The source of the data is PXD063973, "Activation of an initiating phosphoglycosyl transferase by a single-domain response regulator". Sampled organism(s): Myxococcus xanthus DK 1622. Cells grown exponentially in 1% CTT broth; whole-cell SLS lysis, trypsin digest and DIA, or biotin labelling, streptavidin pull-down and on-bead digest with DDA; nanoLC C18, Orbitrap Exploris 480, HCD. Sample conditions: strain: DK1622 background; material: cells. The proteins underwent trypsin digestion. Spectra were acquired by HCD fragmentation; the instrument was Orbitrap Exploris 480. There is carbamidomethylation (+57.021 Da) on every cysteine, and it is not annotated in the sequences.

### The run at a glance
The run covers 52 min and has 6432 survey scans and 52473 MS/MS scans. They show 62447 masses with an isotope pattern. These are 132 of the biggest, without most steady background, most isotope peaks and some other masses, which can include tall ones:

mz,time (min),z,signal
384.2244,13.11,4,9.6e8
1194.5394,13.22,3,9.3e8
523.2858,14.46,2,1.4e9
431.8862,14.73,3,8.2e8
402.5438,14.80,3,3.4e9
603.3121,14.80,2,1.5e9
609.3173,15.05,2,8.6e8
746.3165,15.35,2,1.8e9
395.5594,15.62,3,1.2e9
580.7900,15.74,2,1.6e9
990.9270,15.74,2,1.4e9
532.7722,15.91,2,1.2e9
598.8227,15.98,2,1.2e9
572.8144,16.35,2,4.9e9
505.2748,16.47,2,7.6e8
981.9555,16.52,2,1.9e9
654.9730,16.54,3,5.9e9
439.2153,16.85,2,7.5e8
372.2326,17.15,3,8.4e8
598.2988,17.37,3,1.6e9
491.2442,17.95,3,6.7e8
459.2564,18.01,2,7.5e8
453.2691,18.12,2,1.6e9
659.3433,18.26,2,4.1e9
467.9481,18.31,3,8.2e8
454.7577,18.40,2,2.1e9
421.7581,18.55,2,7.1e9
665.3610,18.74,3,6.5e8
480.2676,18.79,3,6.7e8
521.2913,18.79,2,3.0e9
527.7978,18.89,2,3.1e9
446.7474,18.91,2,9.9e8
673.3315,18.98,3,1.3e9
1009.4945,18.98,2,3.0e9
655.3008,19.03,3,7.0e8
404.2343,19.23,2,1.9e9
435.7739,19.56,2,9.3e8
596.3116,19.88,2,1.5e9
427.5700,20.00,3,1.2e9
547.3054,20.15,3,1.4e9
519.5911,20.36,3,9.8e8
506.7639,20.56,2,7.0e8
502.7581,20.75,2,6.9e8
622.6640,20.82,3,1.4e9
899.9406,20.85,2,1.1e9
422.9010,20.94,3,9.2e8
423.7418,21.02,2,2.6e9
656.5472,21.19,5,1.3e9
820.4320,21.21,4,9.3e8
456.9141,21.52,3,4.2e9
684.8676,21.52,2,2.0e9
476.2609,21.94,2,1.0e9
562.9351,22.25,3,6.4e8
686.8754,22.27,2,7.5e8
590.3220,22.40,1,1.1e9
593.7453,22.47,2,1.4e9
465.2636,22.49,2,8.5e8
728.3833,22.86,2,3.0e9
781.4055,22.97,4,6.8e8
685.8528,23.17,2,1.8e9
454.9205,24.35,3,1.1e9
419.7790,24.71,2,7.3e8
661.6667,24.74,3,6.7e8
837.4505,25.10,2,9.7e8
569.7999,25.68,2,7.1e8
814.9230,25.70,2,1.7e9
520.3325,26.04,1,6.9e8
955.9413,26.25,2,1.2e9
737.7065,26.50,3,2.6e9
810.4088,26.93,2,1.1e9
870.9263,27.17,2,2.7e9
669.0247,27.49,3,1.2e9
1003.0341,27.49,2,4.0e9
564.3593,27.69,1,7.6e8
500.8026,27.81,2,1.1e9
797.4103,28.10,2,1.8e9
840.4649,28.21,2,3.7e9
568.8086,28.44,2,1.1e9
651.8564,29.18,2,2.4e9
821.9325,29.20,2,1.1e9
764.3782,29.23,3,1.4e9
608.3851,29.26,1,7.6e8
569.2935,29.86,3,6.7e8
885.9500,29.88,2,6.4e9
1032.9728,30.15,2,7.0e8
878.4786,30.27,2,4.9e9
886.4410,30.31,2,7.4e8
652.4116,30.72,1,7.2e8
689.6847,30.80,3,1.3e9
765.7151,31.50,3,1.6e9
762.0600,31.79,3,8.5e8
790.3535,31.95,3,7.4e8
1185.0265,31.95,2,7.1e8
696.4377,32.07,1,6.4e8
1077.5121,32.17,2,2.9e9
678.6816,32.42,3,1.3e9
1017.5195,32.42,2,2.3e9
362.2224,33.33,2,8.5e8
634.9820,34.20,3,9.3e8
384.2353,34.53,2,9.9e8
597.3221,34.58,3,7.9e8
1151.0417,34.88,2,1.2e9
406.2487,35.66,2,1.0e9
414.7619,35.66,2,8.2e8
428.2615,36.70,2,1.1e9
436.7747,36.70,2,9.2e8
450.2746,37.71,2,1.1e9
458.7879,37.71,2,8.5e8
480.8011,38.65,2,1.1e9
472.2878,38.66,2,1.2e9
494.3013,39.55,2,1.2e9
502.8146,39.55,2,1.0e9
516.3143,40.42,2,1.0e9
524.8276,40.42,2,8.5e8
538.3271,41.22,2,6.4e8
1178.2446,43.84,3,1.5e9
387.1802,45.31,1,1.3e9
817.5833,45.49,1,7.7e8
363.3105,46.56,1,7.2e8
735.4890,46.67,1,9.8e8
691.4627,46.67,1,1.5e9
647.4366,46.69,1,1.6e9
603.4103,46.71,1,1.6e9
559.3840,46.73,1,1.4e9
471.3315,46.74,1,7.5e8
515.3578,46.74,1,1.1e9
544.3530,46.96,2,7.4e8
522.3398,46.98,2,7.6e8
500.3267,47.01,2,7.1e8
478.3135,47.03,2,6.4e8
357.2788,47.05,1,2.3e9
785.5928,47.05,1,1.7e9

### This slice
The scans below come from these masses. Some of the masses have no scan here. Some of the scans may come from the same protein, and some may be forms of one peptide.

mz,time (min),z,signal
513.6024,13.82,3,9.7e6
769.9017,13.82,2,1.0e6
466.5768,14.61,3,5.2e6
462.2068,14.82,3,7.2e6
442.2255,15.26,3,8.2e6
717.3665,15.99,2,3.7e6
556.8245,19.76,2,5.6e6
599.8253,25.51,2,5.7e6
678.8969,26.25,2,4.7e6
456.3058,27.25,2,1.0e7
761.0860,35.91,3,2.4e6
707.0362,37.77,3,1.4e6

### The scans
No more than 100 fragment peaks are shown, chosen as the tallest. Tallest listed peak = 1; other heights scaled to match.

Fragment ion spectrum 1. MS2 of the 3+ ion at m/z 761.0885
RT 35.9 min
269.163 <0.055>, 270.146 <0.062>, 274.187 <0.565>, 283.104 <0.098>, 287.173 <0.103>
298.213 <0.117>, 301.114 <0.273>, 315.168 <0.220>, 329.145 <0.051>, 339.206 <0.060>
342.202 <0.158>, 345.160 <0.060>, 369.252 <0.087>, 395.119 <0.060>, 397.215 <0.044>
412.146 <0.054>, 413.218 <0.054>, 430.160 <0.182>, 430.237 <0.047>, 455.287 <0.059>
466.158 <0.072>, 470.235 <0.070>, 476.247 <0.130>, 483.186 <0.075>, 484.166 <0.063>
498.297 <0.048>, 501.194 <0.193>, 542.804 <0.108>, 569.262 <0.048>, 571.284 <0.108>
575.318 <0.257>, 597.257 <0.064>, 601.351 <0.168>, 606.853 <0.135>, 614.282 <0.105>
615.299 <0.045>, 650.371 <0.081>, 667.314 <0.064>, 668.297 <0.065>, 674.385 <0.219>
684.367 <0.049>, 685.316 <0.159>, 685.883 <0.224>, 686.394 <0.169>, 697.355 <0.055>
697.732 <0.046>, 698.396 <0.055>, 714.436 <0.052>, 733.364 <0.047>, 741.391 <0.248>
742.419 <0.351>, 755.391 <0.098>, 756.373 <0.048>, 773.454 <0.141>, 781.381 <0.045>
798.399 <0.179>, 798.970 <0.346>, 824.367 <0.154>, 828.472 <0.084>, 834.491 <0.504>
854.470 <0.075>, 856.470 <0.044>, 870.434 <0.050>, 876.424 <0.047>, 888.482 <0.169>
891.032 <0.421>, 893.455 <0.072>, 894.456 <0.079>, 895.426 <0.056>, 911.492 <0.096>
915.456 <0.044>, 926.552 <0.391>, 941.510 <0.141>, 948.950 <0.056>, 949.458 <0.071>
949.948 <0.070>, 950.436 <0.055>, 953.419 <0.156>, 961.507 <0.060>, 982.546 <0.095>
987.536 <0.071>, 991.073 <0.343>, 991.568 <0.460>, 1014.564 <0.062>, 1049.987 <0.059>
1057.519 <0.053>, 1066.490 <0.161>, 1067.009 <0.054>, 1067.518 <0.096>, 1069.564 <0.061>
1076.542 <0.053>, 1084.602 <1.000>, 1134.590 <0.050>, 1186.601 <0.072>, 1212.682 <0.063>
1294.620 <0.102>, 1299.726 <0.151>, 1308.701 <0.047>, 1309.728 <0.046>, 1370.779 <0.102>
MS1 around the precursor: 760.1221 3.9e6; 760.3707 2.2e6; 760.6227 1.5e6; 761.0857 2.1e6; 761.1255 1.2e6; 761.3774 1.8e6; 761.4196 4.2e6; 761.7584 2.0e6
Candidates:
- DGQEALALLASKPVDVVVSDVR [99%]
Assigned peaks: internal-ASK-H2O (269.163) | y2 (274.187) | b3-H2O (283.104) | internal-ASK (287.173) | internal-LAL (298.213) | b3 (301.114) | internal-QEA (329.145) | internal-ALAL (369.252) | b4-H2O (412.146) | b4 (430.160) | y4 (476.247) | b5-H2O (483.186) | b5-NH3 (484.166) | b5 (501.194) | y10^2 (542.804) | y5 (575.318) | b6-NH3 (597.257) | y11^2 (606.853) | b6 (614.282) | y12^2 (650.371) | b7-H2O (667.314) | b7-NH3 (668.297) | y6 (674.385) | b7 (685.316) | y13^2 (685.883) | y14^2 (742.419) | y7 (773.454) | b8-NH3 (781.381) | b8 (798.399) | y15^2 (798.970) | y16^2 (834.491) | y8 (888.482) | y17^2 (891.032) | b9-NH3 (894.456) | b9 (911.492) | y18^2 (926.552) | y19-NH3^2 (982.546) | y9 (987.536) | y19^2 (991.073) | y19^2+i (991.568) | b11 (1069.564) | y10 (1084.602) | y11 (1212.682) | y12 (1299.726) | y13 (1370.779)

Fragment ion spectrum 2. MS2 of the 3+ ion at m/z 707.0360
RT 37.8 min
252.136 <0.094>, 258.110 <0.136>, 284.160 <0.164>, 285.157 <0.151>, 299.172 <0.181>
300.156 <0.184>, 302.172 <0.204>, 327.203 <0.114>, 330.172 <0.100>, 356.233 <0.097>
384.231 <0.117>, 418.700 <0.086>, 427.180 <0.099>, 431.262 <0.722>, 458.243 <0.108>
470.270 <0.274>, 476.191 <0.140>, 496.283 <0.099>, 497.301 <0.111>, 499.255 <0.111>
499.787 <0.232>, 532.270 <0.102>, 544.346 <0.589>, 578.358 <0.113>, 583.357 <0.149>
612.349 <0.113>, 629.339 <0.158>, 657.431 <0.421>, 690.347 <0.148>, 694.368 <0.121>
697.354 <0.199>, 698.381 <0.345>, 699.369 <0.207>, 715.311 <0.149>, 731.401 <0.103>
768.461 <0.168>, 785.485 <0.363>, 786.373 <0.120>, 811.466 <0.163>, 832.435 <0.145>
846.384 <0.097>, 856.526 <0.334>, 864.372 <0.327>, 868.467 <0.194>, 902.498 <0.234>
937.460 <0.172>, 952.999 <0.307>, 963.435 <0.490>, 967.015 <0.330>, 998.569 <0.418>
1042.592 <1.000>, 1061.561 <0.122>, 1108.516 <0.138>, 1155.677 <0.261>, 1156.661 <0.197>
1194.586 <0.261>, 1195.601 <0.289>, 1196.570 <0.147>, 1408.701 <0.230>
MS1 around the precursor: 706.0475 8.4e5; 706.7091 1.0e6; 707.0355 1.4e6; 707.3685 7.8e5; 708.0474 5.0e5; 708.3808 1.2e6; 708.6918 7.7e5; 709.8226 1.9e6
Candidates:
- VACSLDSMVLGEAQILGQVK as its M+1 isotope [90%]
Assigned peaks: internal-GEA (258.110) | internal-GQV (285.157) | internal-LGQ (299.172) | internal-LGE (300.156) | y3-H2O (356.233) | y4 (431.262) | y5 (544.346) | y6 (657.431) | b7-H2O (715.311) | y7-NH3 (768.461) | y7 (785.485) | y8 (856.526) | b9 (963.435) | y10 (1042.592) | y11 (1155.677)

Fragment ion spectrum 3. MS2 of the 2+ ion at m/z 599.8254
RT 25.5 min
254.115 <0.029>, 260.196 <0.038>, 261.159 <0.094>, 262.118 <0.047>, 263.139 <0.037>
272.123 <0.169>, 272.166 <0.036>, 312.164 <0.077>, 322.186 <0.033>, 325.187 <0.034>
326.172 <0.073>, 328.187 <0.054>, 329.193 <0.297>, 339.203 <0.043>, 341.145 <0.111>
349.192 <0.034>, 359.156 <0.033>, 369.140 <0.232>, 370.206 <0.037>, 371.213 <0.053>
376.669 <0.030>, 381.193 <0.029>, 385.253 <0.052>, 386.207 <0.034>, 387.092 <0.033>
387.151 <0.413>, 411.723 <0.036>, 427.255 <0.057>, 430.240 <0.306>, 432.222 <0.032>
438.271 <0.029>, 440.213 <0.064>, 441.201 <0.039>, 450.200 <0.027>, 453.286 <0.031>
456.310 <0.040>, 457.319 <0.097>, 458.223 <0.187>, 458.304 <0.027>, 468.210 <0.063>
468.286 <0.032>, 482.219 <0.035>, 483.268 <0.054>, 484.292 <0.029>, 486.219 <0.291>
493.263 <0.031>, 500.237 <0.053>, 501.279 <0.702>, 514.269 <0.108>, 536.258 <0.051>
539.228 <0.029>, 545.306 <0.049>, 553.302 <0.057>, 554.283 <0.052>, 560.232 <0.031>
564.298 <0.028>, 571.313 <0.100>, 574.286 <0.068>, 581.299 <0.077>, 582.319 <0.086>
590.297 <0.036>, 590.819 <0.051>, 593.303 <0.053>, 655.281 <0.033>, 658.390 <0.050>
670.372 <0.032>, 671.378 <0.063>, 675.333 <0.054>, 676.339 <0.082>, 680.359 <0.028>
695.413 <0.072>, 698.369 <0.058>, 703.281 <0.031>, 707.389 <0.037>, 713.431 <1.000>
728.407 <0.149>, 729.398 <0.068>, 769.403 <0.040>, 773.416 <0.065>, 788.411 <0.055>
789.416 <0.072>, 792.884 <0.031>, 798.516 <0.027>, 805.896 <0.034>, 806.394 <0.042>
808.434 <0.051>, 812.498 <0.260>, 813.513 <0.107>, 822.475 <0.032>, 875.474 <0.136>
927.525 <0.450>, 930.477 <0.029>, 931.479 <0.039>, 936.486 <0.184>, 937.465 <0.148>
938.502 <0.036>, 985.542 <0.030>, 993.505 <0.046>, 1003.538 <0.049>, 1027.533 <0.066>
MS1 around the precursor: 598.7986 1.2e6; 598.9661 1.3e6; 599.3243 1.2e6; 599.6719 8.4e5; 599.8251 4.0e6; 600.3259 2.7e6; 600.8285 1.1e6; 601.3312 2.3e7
Candidates:
- N(deam)GVDVLVATPGR [99%]
Assigned peaks: b3-H2O (254.115) | b3 (272.123) | y3-NH3 (312.164) | internal-DVL (328.187) | y3 (329.193) | a4 (359.156) | b4-H2O (369.140) | b4 (387.151) | internal-VDVL (427.255) | y4 (430.240) | a5 (458.223) | b5-H2O (468.210) | y5-H2O (483.268) | b5 (486.219) | y5 (501.279) | parent-H2O^2 (590.819) | a7 (670.372) | b7-H2O (680.359) | y7-H2O (695.413) | b7 (698.369) | y7 (713.431) | b8 (769.403) | y8 (812.498) | y9 (927.525)

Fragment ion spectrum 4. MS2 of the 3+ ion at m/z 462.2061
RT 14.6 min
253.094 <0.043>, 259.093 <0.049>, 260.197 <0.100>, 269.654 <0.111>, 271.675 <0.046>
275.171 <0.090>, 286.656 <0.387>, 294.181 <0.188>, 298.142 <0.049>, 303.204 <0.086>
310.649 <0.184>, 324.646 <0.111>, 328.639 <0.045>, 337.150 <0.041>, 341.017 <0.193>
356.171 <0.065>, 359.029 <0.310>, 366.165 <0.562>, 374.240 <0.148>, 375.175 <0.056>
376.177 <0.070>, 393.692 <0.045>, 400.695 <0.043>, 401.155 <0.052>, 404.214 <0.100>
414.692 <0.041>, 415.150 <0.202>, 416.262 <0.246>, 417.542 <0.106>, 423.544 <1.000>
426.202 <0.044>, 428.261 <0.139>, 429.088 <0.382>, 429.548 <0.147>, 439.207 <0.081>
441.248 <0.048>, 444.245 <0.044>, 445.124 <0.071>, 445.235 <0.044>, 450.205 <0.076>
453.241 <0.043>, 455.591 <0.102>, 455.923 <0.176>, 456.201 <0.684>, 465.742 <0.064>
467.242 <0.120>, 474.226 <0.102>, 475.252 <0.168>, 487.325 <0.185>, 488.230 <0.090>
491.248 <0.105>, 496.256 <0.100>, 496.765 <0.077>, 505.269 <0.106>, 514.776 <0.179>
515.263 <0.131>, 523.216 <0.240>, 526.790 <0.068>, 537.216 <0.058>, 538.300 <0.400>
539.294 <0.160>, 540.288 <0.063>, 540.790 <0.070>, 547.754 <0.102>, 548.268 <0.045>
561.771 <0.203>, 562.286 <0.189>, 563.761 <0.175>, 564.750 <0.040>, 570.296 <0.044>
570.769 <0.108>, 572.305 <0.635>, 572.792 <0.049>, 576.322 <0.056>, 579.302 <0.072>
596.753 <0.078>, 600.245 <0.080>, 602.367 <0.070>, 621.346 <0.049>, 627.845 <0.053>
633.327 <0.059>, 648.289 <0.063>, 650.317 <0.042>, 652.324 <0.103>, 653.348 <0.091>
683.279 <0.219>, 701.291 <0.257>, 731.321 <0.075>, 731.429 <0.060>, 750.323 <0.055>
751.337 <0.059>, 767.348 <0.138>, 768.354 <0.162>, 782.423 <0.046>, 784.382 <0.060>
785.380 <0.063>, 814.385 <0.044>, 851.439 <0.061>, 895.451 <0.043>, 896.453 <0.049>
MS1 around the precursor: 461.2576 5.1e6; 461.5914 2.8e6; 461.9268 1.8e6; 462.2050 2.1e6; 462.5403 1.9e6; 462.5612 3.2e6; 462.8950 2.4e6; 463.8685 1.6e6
Candidates: no confident match
Some peaks fit a peptide that may have been co-isolated: AFHDETLPAEGAK [z=3] - y3 (275.171) | b3 (356.171) | y4 (404.214) | y5 (475.252) | y6 (572.305) | b5 (600.245) | b6 (701.291)

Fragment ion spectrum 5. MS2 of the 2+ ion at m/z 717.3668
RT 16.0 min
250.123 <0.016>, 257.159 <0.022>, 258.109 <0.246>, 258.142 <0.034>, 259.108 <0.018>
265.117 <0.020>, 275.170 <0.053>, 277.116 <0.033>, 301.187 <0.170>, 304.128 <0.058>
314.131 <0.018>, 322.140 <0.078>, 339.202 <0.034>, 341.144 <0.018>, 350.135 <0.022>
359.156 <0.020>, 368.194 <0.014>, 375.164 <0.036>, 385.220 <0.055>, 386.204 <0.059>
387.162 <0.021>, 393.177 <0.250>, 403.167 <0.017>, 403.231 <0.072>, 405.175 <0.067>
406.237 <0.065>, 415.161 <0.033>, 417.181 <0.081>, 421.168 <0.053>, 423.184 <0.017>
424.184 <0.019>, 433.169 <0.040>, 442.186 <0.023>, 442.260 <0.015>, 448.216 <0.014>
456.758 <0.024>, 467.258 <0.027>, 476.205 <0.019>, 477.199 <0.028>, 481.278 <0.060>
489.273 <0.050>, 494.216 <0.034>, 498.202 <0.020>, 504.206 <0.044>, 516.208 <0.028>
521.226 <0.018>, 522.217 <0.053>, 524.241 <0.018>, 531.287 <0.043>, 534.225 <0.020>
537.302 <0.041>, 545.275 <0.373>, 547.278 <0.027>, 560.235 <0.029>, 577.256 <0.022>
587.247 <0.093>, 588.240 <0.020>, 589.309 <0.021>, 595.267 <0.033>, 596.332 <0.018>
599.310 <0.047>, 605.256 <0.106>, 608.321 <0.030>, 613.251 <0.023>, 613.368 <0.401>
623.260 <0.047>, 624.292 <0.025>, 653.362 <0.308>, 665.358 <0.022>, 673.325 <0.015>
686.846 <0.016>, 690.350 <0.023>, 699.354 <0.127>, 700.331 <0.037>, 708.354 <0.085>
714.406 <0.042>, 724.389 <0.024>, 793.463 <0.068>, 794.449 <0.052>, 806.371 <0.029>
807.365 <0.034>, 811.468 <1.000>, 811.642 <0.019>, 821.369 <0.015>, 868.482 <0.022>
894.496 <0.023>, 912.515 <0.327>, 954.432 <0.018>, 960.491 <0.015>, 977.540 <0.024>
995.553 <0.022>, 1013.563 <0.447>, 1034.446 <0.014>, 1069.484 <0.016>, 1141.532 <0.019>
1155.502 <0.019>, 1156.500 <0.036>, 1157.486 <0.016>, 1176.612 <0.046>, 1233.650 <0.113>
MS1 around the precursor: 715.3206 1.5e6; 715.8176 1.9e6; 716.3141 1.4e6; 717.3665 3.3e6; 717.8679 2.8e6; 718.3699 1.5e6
Candidates:
- AEGYTTPTPIQQK [99%]
Assigned peaks: y2-H2O (257.159) | b3 (258.109) | y2-NH3 (258.142) | internal-YT (265.117) | y2 (275.170) | internal-GYT-H2O (304.128) | internal-GYT (322.140) | internal-PIQ (339.202) | internal-EGY (350.135) | y3-H2O (385.220) | y3-NH3 (386.204) | a4 (393.177) | b4-H2O (403.167) | y3 (403.231) | y7^2 (406.237) | b4 (421.168) | internal-GYTT (423.184) | y8^2 (456.758) | internal-PIQQ (467.258) | b5-H2O (504.206) | b5 (522.217) | internal-PTPIQ (537.302) | y5-NH3 (596.332) | b6-H2O (605.256) | y11-H2O^2 (608.321) | y5 (613.368) | b6 (623.260) | internal-PTPIQQ (665.358) | y12-NH3^2 (673.325) | parent-H2O^2 (708.354) | y6 (714.406) | y7-H2O (793.463) | y7-NH3 (794.449) | y7 (811.468) | b8 (821.369) | y8-H2O (894.496) | y8 (912.515) | y9-H2O (995.553) | y9 (1013.563) | y10 (1176.612) | y11 (1233.650)

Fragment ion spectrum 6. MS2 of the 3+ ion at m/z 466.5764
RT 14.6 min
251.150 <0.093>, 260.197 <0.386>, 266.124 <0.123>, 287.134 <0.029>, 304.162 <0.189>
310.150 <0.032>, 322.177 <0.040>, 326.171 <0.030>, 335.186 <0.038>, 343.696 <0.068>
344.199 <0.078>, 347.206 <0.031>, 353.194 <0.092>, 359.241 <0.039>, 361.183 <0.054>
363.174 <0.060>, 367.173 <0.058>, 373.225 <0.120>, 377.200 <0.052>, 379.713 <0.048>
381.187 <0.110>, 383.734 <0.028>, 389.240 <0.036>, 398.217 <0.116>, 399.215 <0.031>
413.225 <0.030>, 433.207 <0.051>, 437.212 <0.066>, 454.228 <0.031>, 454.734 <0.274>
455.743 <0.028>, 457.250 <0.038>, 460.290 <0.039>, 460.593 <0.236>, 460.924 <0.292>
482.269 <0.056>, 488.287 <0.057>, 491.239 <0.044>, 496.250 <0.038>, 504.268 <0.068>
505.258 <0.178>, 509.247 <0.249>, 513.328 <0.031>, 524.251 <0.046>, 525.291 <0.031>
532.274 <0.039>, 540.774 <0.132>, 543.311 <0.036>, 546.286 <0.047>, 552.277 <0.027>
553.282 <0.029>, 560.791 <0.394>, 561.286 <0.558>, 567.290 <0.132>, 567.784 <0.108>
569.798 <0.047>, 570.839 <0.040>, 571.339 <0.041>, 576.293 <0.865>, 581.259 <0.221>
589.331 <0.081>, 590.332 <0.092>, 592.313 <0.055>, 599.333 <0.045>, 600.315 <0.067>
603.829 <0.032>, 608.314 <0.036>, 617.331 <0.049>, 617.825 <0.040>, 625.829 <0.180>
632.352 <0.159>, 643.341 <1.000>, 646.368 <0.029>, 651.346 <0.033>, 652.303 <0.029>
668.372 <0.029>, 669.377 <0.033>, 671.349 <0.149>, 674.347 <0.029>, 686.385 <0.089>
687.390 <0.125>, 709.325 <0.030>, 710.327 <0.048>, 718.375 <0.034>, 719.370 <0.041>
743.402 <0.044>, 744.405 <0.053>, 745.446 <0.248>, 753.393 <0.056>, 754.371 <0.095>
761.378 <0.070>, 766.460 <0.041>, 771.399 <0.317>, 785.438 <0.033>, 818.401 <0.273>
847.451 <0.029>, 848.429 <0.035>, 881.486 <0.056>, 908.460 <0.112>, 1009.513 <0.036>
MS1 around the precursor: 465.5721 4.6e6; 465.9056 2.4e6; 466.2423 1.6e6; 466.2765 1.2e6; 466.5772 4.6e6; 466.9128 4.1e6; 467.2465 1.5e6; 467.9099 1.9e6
Candidates:
- FVAATHQPLEER [99%]
Assigned peaks: y2-NH3 (287.134) | y2 (304.162) | internal-ATH (310.150) | y5^2 (322.177) | internal-THQ (367.173) | y6-H2O^2 (377.200) | internal-AATH (381.187) | y3 (433.207) | y7^2 (454.734) | y8-H2O^2 (496.250) | y8^2 (505.258) | y9^2 (540.774) | y4 (546.286) | y10-H2O^2 (567.290) | y10-NH3^2 (567.784) | y10^2 (576.293) | y11^2 (625.829) | y5 (643.341) | y6-H2O (753.393) | y6-NH3 (754.371) | y6 (771.399) | y7 (908.460) | y8 (1009.513)
Likely also present: HLTDNAGPTEALR [z=3] - b2 (251.150) | y3 (359.241) | y5 (589.331) | b6 (652.303) | y6 (686.385) | b7 (709.325) | y7 (743.402)

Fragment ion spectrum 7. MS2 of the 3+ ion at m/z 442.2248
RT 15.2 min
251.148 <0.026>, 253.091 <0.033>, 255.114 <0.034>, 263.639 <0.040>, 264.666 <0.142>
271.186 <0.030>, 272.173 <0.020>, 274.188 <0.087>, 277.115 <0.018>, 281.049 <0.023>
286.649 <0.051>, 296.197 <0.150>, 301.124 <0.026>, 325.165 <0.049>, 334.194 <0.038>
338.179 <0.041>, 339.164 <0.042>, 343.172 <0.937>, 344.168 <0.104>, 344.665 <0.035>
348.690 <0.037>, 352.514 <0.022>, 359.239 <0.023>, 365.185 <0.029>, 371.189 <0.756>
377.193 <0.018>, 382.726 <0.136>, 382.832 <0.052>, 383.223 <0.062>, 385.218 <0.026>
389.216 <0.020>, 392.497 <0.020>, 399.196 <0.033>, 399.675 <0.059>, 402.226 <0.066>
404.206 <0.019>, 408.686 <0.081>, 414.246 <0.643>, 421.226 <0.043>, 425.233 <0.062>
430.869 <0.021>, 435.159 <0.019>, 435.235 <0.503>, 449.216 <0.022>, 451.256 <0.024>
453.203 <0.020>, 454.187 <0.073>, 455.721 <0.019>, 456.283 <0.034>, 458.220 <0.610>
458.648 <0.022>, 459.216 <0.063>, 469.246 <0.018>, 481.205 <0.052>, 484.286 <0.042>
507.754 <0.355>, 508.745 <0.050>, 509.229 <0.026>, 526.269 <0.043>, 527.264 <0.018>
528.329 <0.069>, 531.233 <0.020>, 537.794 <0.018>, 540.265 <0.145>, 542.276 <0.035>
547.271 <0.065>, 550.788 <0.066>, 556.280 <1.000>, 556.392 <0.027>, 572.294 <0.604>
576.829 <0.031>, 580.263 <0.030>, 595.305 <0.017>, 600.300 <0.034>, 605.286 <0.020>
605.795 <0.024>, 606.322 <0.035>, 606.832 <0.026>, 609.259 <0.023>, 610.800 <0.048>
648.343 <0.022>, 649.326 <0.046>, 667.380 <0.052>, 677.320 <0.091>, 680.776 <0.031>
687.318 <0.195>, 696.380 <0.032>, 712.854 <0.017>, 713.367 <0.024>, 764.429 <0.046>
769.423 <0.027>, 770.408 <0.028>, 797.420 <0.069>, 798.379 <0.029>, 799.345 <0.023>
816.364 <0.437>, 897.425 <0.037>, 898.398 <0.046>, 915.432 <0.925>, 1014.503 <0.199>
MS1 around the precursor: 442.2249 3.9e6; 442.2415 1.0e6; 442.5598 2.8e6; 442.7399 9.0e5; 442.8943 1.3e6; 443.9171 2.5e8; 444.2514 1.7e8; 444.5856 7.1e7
Candidates:
- NVPVVEDHPYR [99%]
Assigned peaks: internal-DH (253.091) | y4^2 (286.649) | internal-VPV (296.197) | y2 (338.179) | y5^2 (344.168) | y9^3 (371.189) | y6^2 (408.686) | y3 (435.235) | y7-H2O^2 (449.216) | y7^2 (458.220) | internal-VEDH (481.205) | y8^2 (507.754) | internal-PVVED (540.265) | y9-H2O^2 (547.271) | y9^2 (556.280) | y4 (572.294) | y5 (687.318) | y6 (816.364) | y7-H2O (897.425) | y7-NH3 (898.398) | y7 (915.432) | y8 (1014.503)

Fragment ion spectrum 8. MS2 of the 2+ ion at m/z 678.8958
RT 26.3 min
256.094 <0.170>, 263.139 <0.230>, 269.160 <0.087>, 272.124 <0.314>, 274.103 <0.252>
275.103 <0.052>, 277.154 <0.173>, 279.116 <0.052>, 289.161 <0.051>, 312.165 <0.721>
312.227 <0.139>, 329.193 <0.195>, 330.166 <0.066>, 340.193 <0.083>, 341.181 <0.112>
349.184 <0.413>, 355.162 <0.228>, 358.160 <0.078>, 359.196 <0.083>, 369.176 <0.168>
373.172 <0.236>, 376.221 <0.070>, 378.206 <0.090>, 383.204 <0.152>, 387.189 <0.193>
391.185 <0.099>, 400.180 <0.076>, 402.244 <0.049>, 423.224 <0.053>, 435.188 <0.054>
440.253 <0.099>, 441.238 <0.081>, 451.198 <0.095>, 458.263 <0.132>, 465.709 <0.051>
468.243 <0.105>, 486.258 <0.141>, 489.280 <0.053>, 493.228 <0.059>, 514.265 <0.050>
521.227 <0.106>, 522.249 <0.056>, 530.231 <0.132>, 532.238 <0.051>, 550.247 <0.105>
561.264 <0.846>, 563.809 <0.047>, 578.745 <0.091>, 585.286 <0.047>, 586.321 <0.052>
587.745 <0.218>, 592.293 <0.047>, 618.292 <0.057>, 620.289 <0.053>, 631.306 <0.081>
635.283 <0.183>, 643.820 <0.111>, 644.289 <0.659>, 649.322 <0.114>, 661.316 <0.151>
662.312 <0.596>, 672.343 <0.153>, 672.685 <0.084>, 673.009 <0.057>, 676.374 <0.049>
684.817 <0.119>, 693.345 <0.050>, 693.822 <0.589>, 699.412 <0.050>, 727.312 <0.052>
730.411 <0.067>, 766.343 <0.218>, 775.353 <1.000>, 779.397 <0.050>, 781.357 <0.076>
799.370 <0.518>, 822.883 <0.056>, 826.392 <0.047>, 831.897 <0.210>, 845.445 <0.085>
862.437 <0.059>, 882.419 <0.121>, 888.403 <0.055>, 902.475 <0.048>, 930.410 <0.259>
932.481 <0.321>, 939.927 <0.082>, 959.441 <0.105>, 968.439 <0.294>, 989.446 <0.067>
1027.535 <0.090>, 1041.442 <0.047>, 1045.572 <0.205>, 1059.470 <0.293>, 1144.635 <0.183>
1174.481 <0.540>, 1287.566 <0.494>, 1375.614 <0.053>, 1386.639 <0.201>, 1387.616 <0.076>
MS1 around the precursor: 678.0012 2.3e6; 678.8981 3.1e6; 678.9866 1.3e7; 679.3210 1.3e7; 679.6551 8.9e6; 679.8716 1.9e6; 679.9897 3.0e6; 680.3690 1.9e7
Candidates:
- LVVLSDTQVIGGR [90%]
Assigned peaks: y3 (289.161) | b3 (312.227) | y4 (402.244) | y8^2 (423.224) | y11-H2O^2 (563.809) | y7 (730.411) | y8 (845.445) | y9 (932.481) | y10-H2O (1027.535) | y10 (1045.572) | y11 (1144.635)
Likely also present: VGDTLYVIDEMHTPDSSR [z=3] - b3 (272.124) | y3 (349.184) | b4 (373.172) | y5 (561.264) | y6 (662.312) | y7 (799.370) | y8 (930.410) | y10 (1174.481) | y11 (1287.566)

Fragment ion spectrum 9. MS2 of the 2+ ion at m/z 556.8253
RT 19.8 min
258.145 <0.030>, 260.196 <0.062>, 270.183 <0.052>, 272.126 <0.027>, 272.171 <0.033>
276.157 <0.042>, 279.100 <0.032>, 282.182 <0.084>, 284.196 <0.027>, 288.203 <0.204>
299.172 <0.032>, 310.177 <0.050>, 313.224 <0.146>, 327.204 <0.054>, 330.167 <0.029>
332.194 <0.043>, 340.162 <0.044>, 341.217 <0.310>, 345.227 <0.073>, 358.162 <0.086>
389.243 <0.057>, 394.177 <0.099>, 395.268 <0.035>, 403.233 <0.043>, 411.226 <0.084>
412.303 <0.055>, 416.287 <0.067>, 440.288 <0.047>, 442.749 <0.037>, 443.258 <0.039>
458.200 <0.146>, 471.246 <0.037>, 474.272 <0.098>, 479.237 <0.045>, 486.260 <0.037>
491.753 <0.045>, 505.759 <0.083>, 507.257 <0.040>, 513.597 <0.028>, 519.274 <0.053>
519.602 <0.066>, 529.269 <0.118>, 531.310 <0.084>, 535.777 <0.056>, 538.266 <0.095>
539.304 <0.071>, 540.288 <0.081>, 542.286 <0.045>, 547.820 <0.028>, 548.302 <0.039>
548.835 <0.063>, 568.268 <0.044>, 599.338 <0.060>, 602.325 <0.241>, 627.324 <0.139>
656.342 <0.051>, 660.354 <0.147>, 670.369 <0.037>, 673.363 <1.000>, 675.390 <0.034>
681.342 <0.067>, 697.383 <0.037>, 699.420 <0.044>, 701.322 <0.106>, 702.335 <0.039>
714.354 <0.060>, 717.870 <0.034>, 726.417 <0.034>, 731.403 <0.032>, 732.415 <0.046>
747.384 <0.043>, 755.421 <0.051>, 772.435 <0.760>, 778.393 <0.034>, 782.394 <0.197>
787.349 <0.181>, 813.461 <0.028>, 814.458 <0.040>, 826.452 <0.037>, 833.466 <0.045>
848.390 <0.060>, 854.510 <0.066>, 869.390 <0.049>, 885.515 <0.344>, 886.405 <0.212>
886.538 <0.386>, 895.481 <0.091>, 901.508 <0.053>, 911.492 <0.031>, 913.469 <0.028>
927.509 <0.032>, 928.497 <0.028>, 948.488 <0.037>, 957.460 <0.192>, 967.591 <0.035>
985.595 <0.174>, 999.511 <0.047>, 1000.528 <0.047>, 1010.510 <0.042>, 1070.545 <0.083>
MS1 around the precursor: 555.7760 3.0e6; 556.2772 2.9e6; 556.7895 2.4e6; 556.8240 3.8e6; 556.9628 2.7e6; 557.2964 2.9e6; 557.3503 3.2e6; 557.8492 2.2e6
Candidates:
- AGVLVAQEVAR [99%]
Assigned peaks: internal-GVL (270.183) | internal-LVA (284.196) | internal-VAQ (299.172) | a4 (313.224) | b4 (341.217) | y3 (345.227) | b5 (440.288) | y8^2 (443.258) | y4 (474.272) | parent-H2O^2 (547.820) | parent-NH3^2 (548.302) | y5 (602.325) | y6-NH3 (656.342) | y6 (673.363) | y7 (772.435) | y8 (885.515)
Likely also present: LKDEIIAVCSHDLR [z=3] - y2 (288.203) | y3 (403.233) | y4 (540.288) | b5 (599.338) | y5 (627.324) | y6 (787.349) | y8 (957.460) | y9 (1070.545)

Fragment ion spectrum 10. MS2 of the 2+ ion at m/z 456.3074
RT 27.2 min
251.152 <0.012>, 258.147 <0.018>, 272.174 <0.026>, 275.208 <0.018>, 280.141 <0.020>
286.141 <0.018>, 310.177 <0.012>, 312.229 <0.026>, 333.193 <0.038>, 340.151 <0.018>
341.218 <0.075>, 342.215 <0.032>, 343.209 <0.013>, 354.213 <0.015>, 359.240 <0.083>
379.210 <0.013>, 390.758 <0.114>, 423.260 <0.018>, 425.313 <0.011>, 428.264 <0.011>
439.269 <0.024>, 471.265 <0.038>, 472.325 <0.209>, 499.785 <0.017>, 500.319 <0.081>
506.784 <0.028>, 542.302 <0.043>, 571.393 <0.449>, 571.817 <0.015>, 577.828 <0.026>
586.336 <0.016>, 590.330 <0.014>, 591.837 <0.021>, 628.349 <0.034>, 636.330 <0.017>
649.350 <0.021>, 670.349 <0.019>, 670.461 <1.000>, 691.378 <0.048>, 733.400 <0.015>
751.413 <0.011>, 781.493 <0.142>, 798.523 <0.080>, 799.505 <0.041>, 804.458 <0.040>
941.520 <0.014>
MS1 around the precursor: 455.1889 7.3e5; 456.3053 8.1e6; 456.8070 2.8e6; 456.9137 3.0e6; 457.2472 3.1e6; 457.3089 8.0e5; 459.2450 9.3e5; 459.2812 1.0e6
Candidates:
- LQVVLLAR [99%]
Assigned peaks: internal-VVL (312.229) | b3 (341.218) | y3-NH3 (342.215) | y3 (359.240) | b4-NH3 (423.260) | internal-VVLL (425.313) | y4 (472.325) | y5 (571.393) | y6 (670.461) | y7-NH3 (781.493) | y7 (798.523)
Likely also present: ADVAAHITGTVWK [z=3] - b3 (286.141) | y2 (333.193) | y5 (590.330) | y6 (691.378) | y7 (804.458) | y8 (941.520)

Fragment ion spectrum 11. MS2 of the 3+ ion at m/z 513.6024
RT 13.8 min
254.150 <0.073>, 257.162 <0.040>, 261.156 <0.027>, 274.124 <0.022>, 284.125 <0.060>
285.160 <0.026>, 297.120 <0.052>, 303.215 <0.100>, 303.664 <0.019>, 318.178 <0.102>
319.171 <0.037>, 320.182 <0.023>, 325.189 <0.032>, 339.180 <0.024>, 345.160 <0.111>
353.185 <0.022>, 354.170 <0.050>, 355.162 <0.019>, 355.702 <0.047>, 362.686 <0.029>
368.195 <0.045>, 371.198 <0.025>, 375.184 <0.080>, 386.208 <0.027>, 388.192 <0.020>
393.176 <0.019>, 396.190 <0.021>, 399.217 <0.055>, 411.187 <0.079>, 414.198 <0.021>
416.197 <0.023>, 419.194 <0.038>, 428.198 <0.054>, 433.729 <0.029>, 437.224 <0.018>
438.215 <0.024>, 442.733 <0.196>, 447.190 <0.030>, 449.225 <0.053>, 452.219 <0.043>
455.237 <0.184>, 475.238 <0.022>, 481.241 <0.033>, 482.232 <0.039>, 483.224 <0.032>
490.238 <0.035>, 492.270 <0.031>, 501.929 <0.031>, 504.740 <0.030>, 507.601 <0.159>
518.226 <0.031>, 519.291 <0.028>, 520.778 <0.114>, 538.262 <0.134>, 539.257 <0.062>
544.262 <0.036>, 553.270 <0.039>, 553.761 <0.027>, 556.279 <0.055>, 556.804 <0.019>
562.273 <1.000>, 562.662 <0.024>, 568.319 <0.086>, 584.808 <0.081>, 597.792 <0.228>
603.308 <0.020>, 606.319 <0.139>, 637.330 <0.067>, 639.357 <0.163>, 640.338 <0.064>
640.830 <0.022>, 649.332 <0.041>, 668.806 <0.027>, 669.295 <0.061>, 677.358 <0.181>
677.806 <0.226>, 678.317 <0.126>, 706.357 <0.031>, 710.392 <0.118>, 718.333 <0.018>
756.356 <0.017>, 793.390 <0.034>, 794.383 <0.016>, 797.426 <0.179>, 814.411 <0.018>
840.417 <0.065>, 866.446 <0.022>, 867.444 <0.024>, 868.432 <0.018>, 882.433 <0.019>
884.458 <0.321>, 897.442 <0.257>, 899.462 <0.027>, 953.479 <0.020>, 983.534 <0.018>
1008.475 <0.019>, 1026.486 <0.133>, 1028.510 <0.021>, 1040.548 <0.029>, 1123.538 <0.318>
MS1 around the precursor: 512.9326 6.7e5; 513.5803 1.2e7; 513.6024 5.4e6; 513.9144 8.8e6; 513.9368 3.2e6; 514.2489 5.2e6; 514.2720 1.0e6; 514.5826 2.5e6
Candidates:
- QLEGAGVSSAAIHGNK [99%]
Assigned peaks: y2 (261.156) | y3 (318.178) | y6^2 (320.182) | b3-H2O (353.185) | b3-NH3 (354.170) | y7^2 (355.702) | b3 (371.198) | y8^2 (399.217) | b4-NH3 (411.187) | y9-H2O^2 (433.729) | y4-H2O (437.224) | y4-NH3 (438.215) | y9^2 (442.733) | y4 (455.237) | b5-H2O (481.241) | b5-NH3 (482.232) | y10^2 (492.270) | parent-H2O^3 (507.601) | y11^2 (520.778) | b6-H2O (538.262) | b6 (556.279) | y5 (568.319) | y13^2 (584.808) | b7-H2O (637.330) | y6 (639.357) | y14^2 (649.332) | y7 (710.392) | y8 (797.426) | y9-H2O (866.446) | y9-H2O+i (867.444) | b10-H2O (882.433) | y9 (884.458) | b11-H2O (953.479) | y10 (983.534) | y11 (1040.548)

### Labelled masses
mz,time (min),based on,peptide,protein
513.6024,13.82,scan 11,QLEGAGVSSAAIHGNK,DEAD-box ATP-dependent RNA helicase RhpA (Q1D514)
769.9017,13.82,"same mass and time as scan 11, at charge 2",QLEGAGVSSAAIHGNK,DEAD-box ATP-dependent RNA helicase RhpA (Q1D514)
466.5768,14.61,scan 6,FVAATHQPLEER,frgC
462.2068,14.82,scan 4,unknown,-
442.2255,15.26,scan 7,NVPVVEDHPYR,DEAD-box ATP-dependent RNA helicase RhpA (Q1D514)
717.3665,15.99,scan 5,AEGYTTPTPIQQK,DEAD-box ATP-dependent RNA helicase RhpA (Q1D514)
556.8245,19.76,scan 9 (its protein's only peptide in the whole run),AGVLVAQEVAR,hemA (rests on one peptide)
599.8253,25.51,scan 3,N(deam)GVDVLVATPGR,DEAD-box ATP-dependent RNA helicase RhpA (Q1D514)
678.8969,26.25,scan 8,LVVLSDTQVIGGR,frgC
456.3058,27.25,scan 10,LQVVLLAR,Uncharacterized protein (Q1D093)
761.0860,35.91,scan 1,DGQEALALLASKPVDVVVSDVR,frgC
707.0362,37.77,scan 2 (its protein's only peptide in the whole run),VACSLDSMVLGEAQILGQVK as its M+1 isotope,hemA (rests on one peptide)

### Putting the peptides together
- Scans 1, 6 and 8: 3 peptides of Sigma-54 dependent DNA-binding response regulator FrgC (frgC, Q1DD85). These scans cover residues 38-59, 276-287 and 367-379 of its 466 residues.
- Scans 2 and 9: 2 peptides of Glutamyl-tRNA reductase (hemA, Q1D8Z9). These scans cover residues 98-117 and 316-326 of its 441 residues.
- Scans 3, 5, 7 and 11: 4 peptides of DEAD-box ATP-dependent RNA helicase RhpA (MXAN_4081, Q1D514). These scans cover residues 18-30, 123-134, 263-278 and 366-376 of its 501 residues.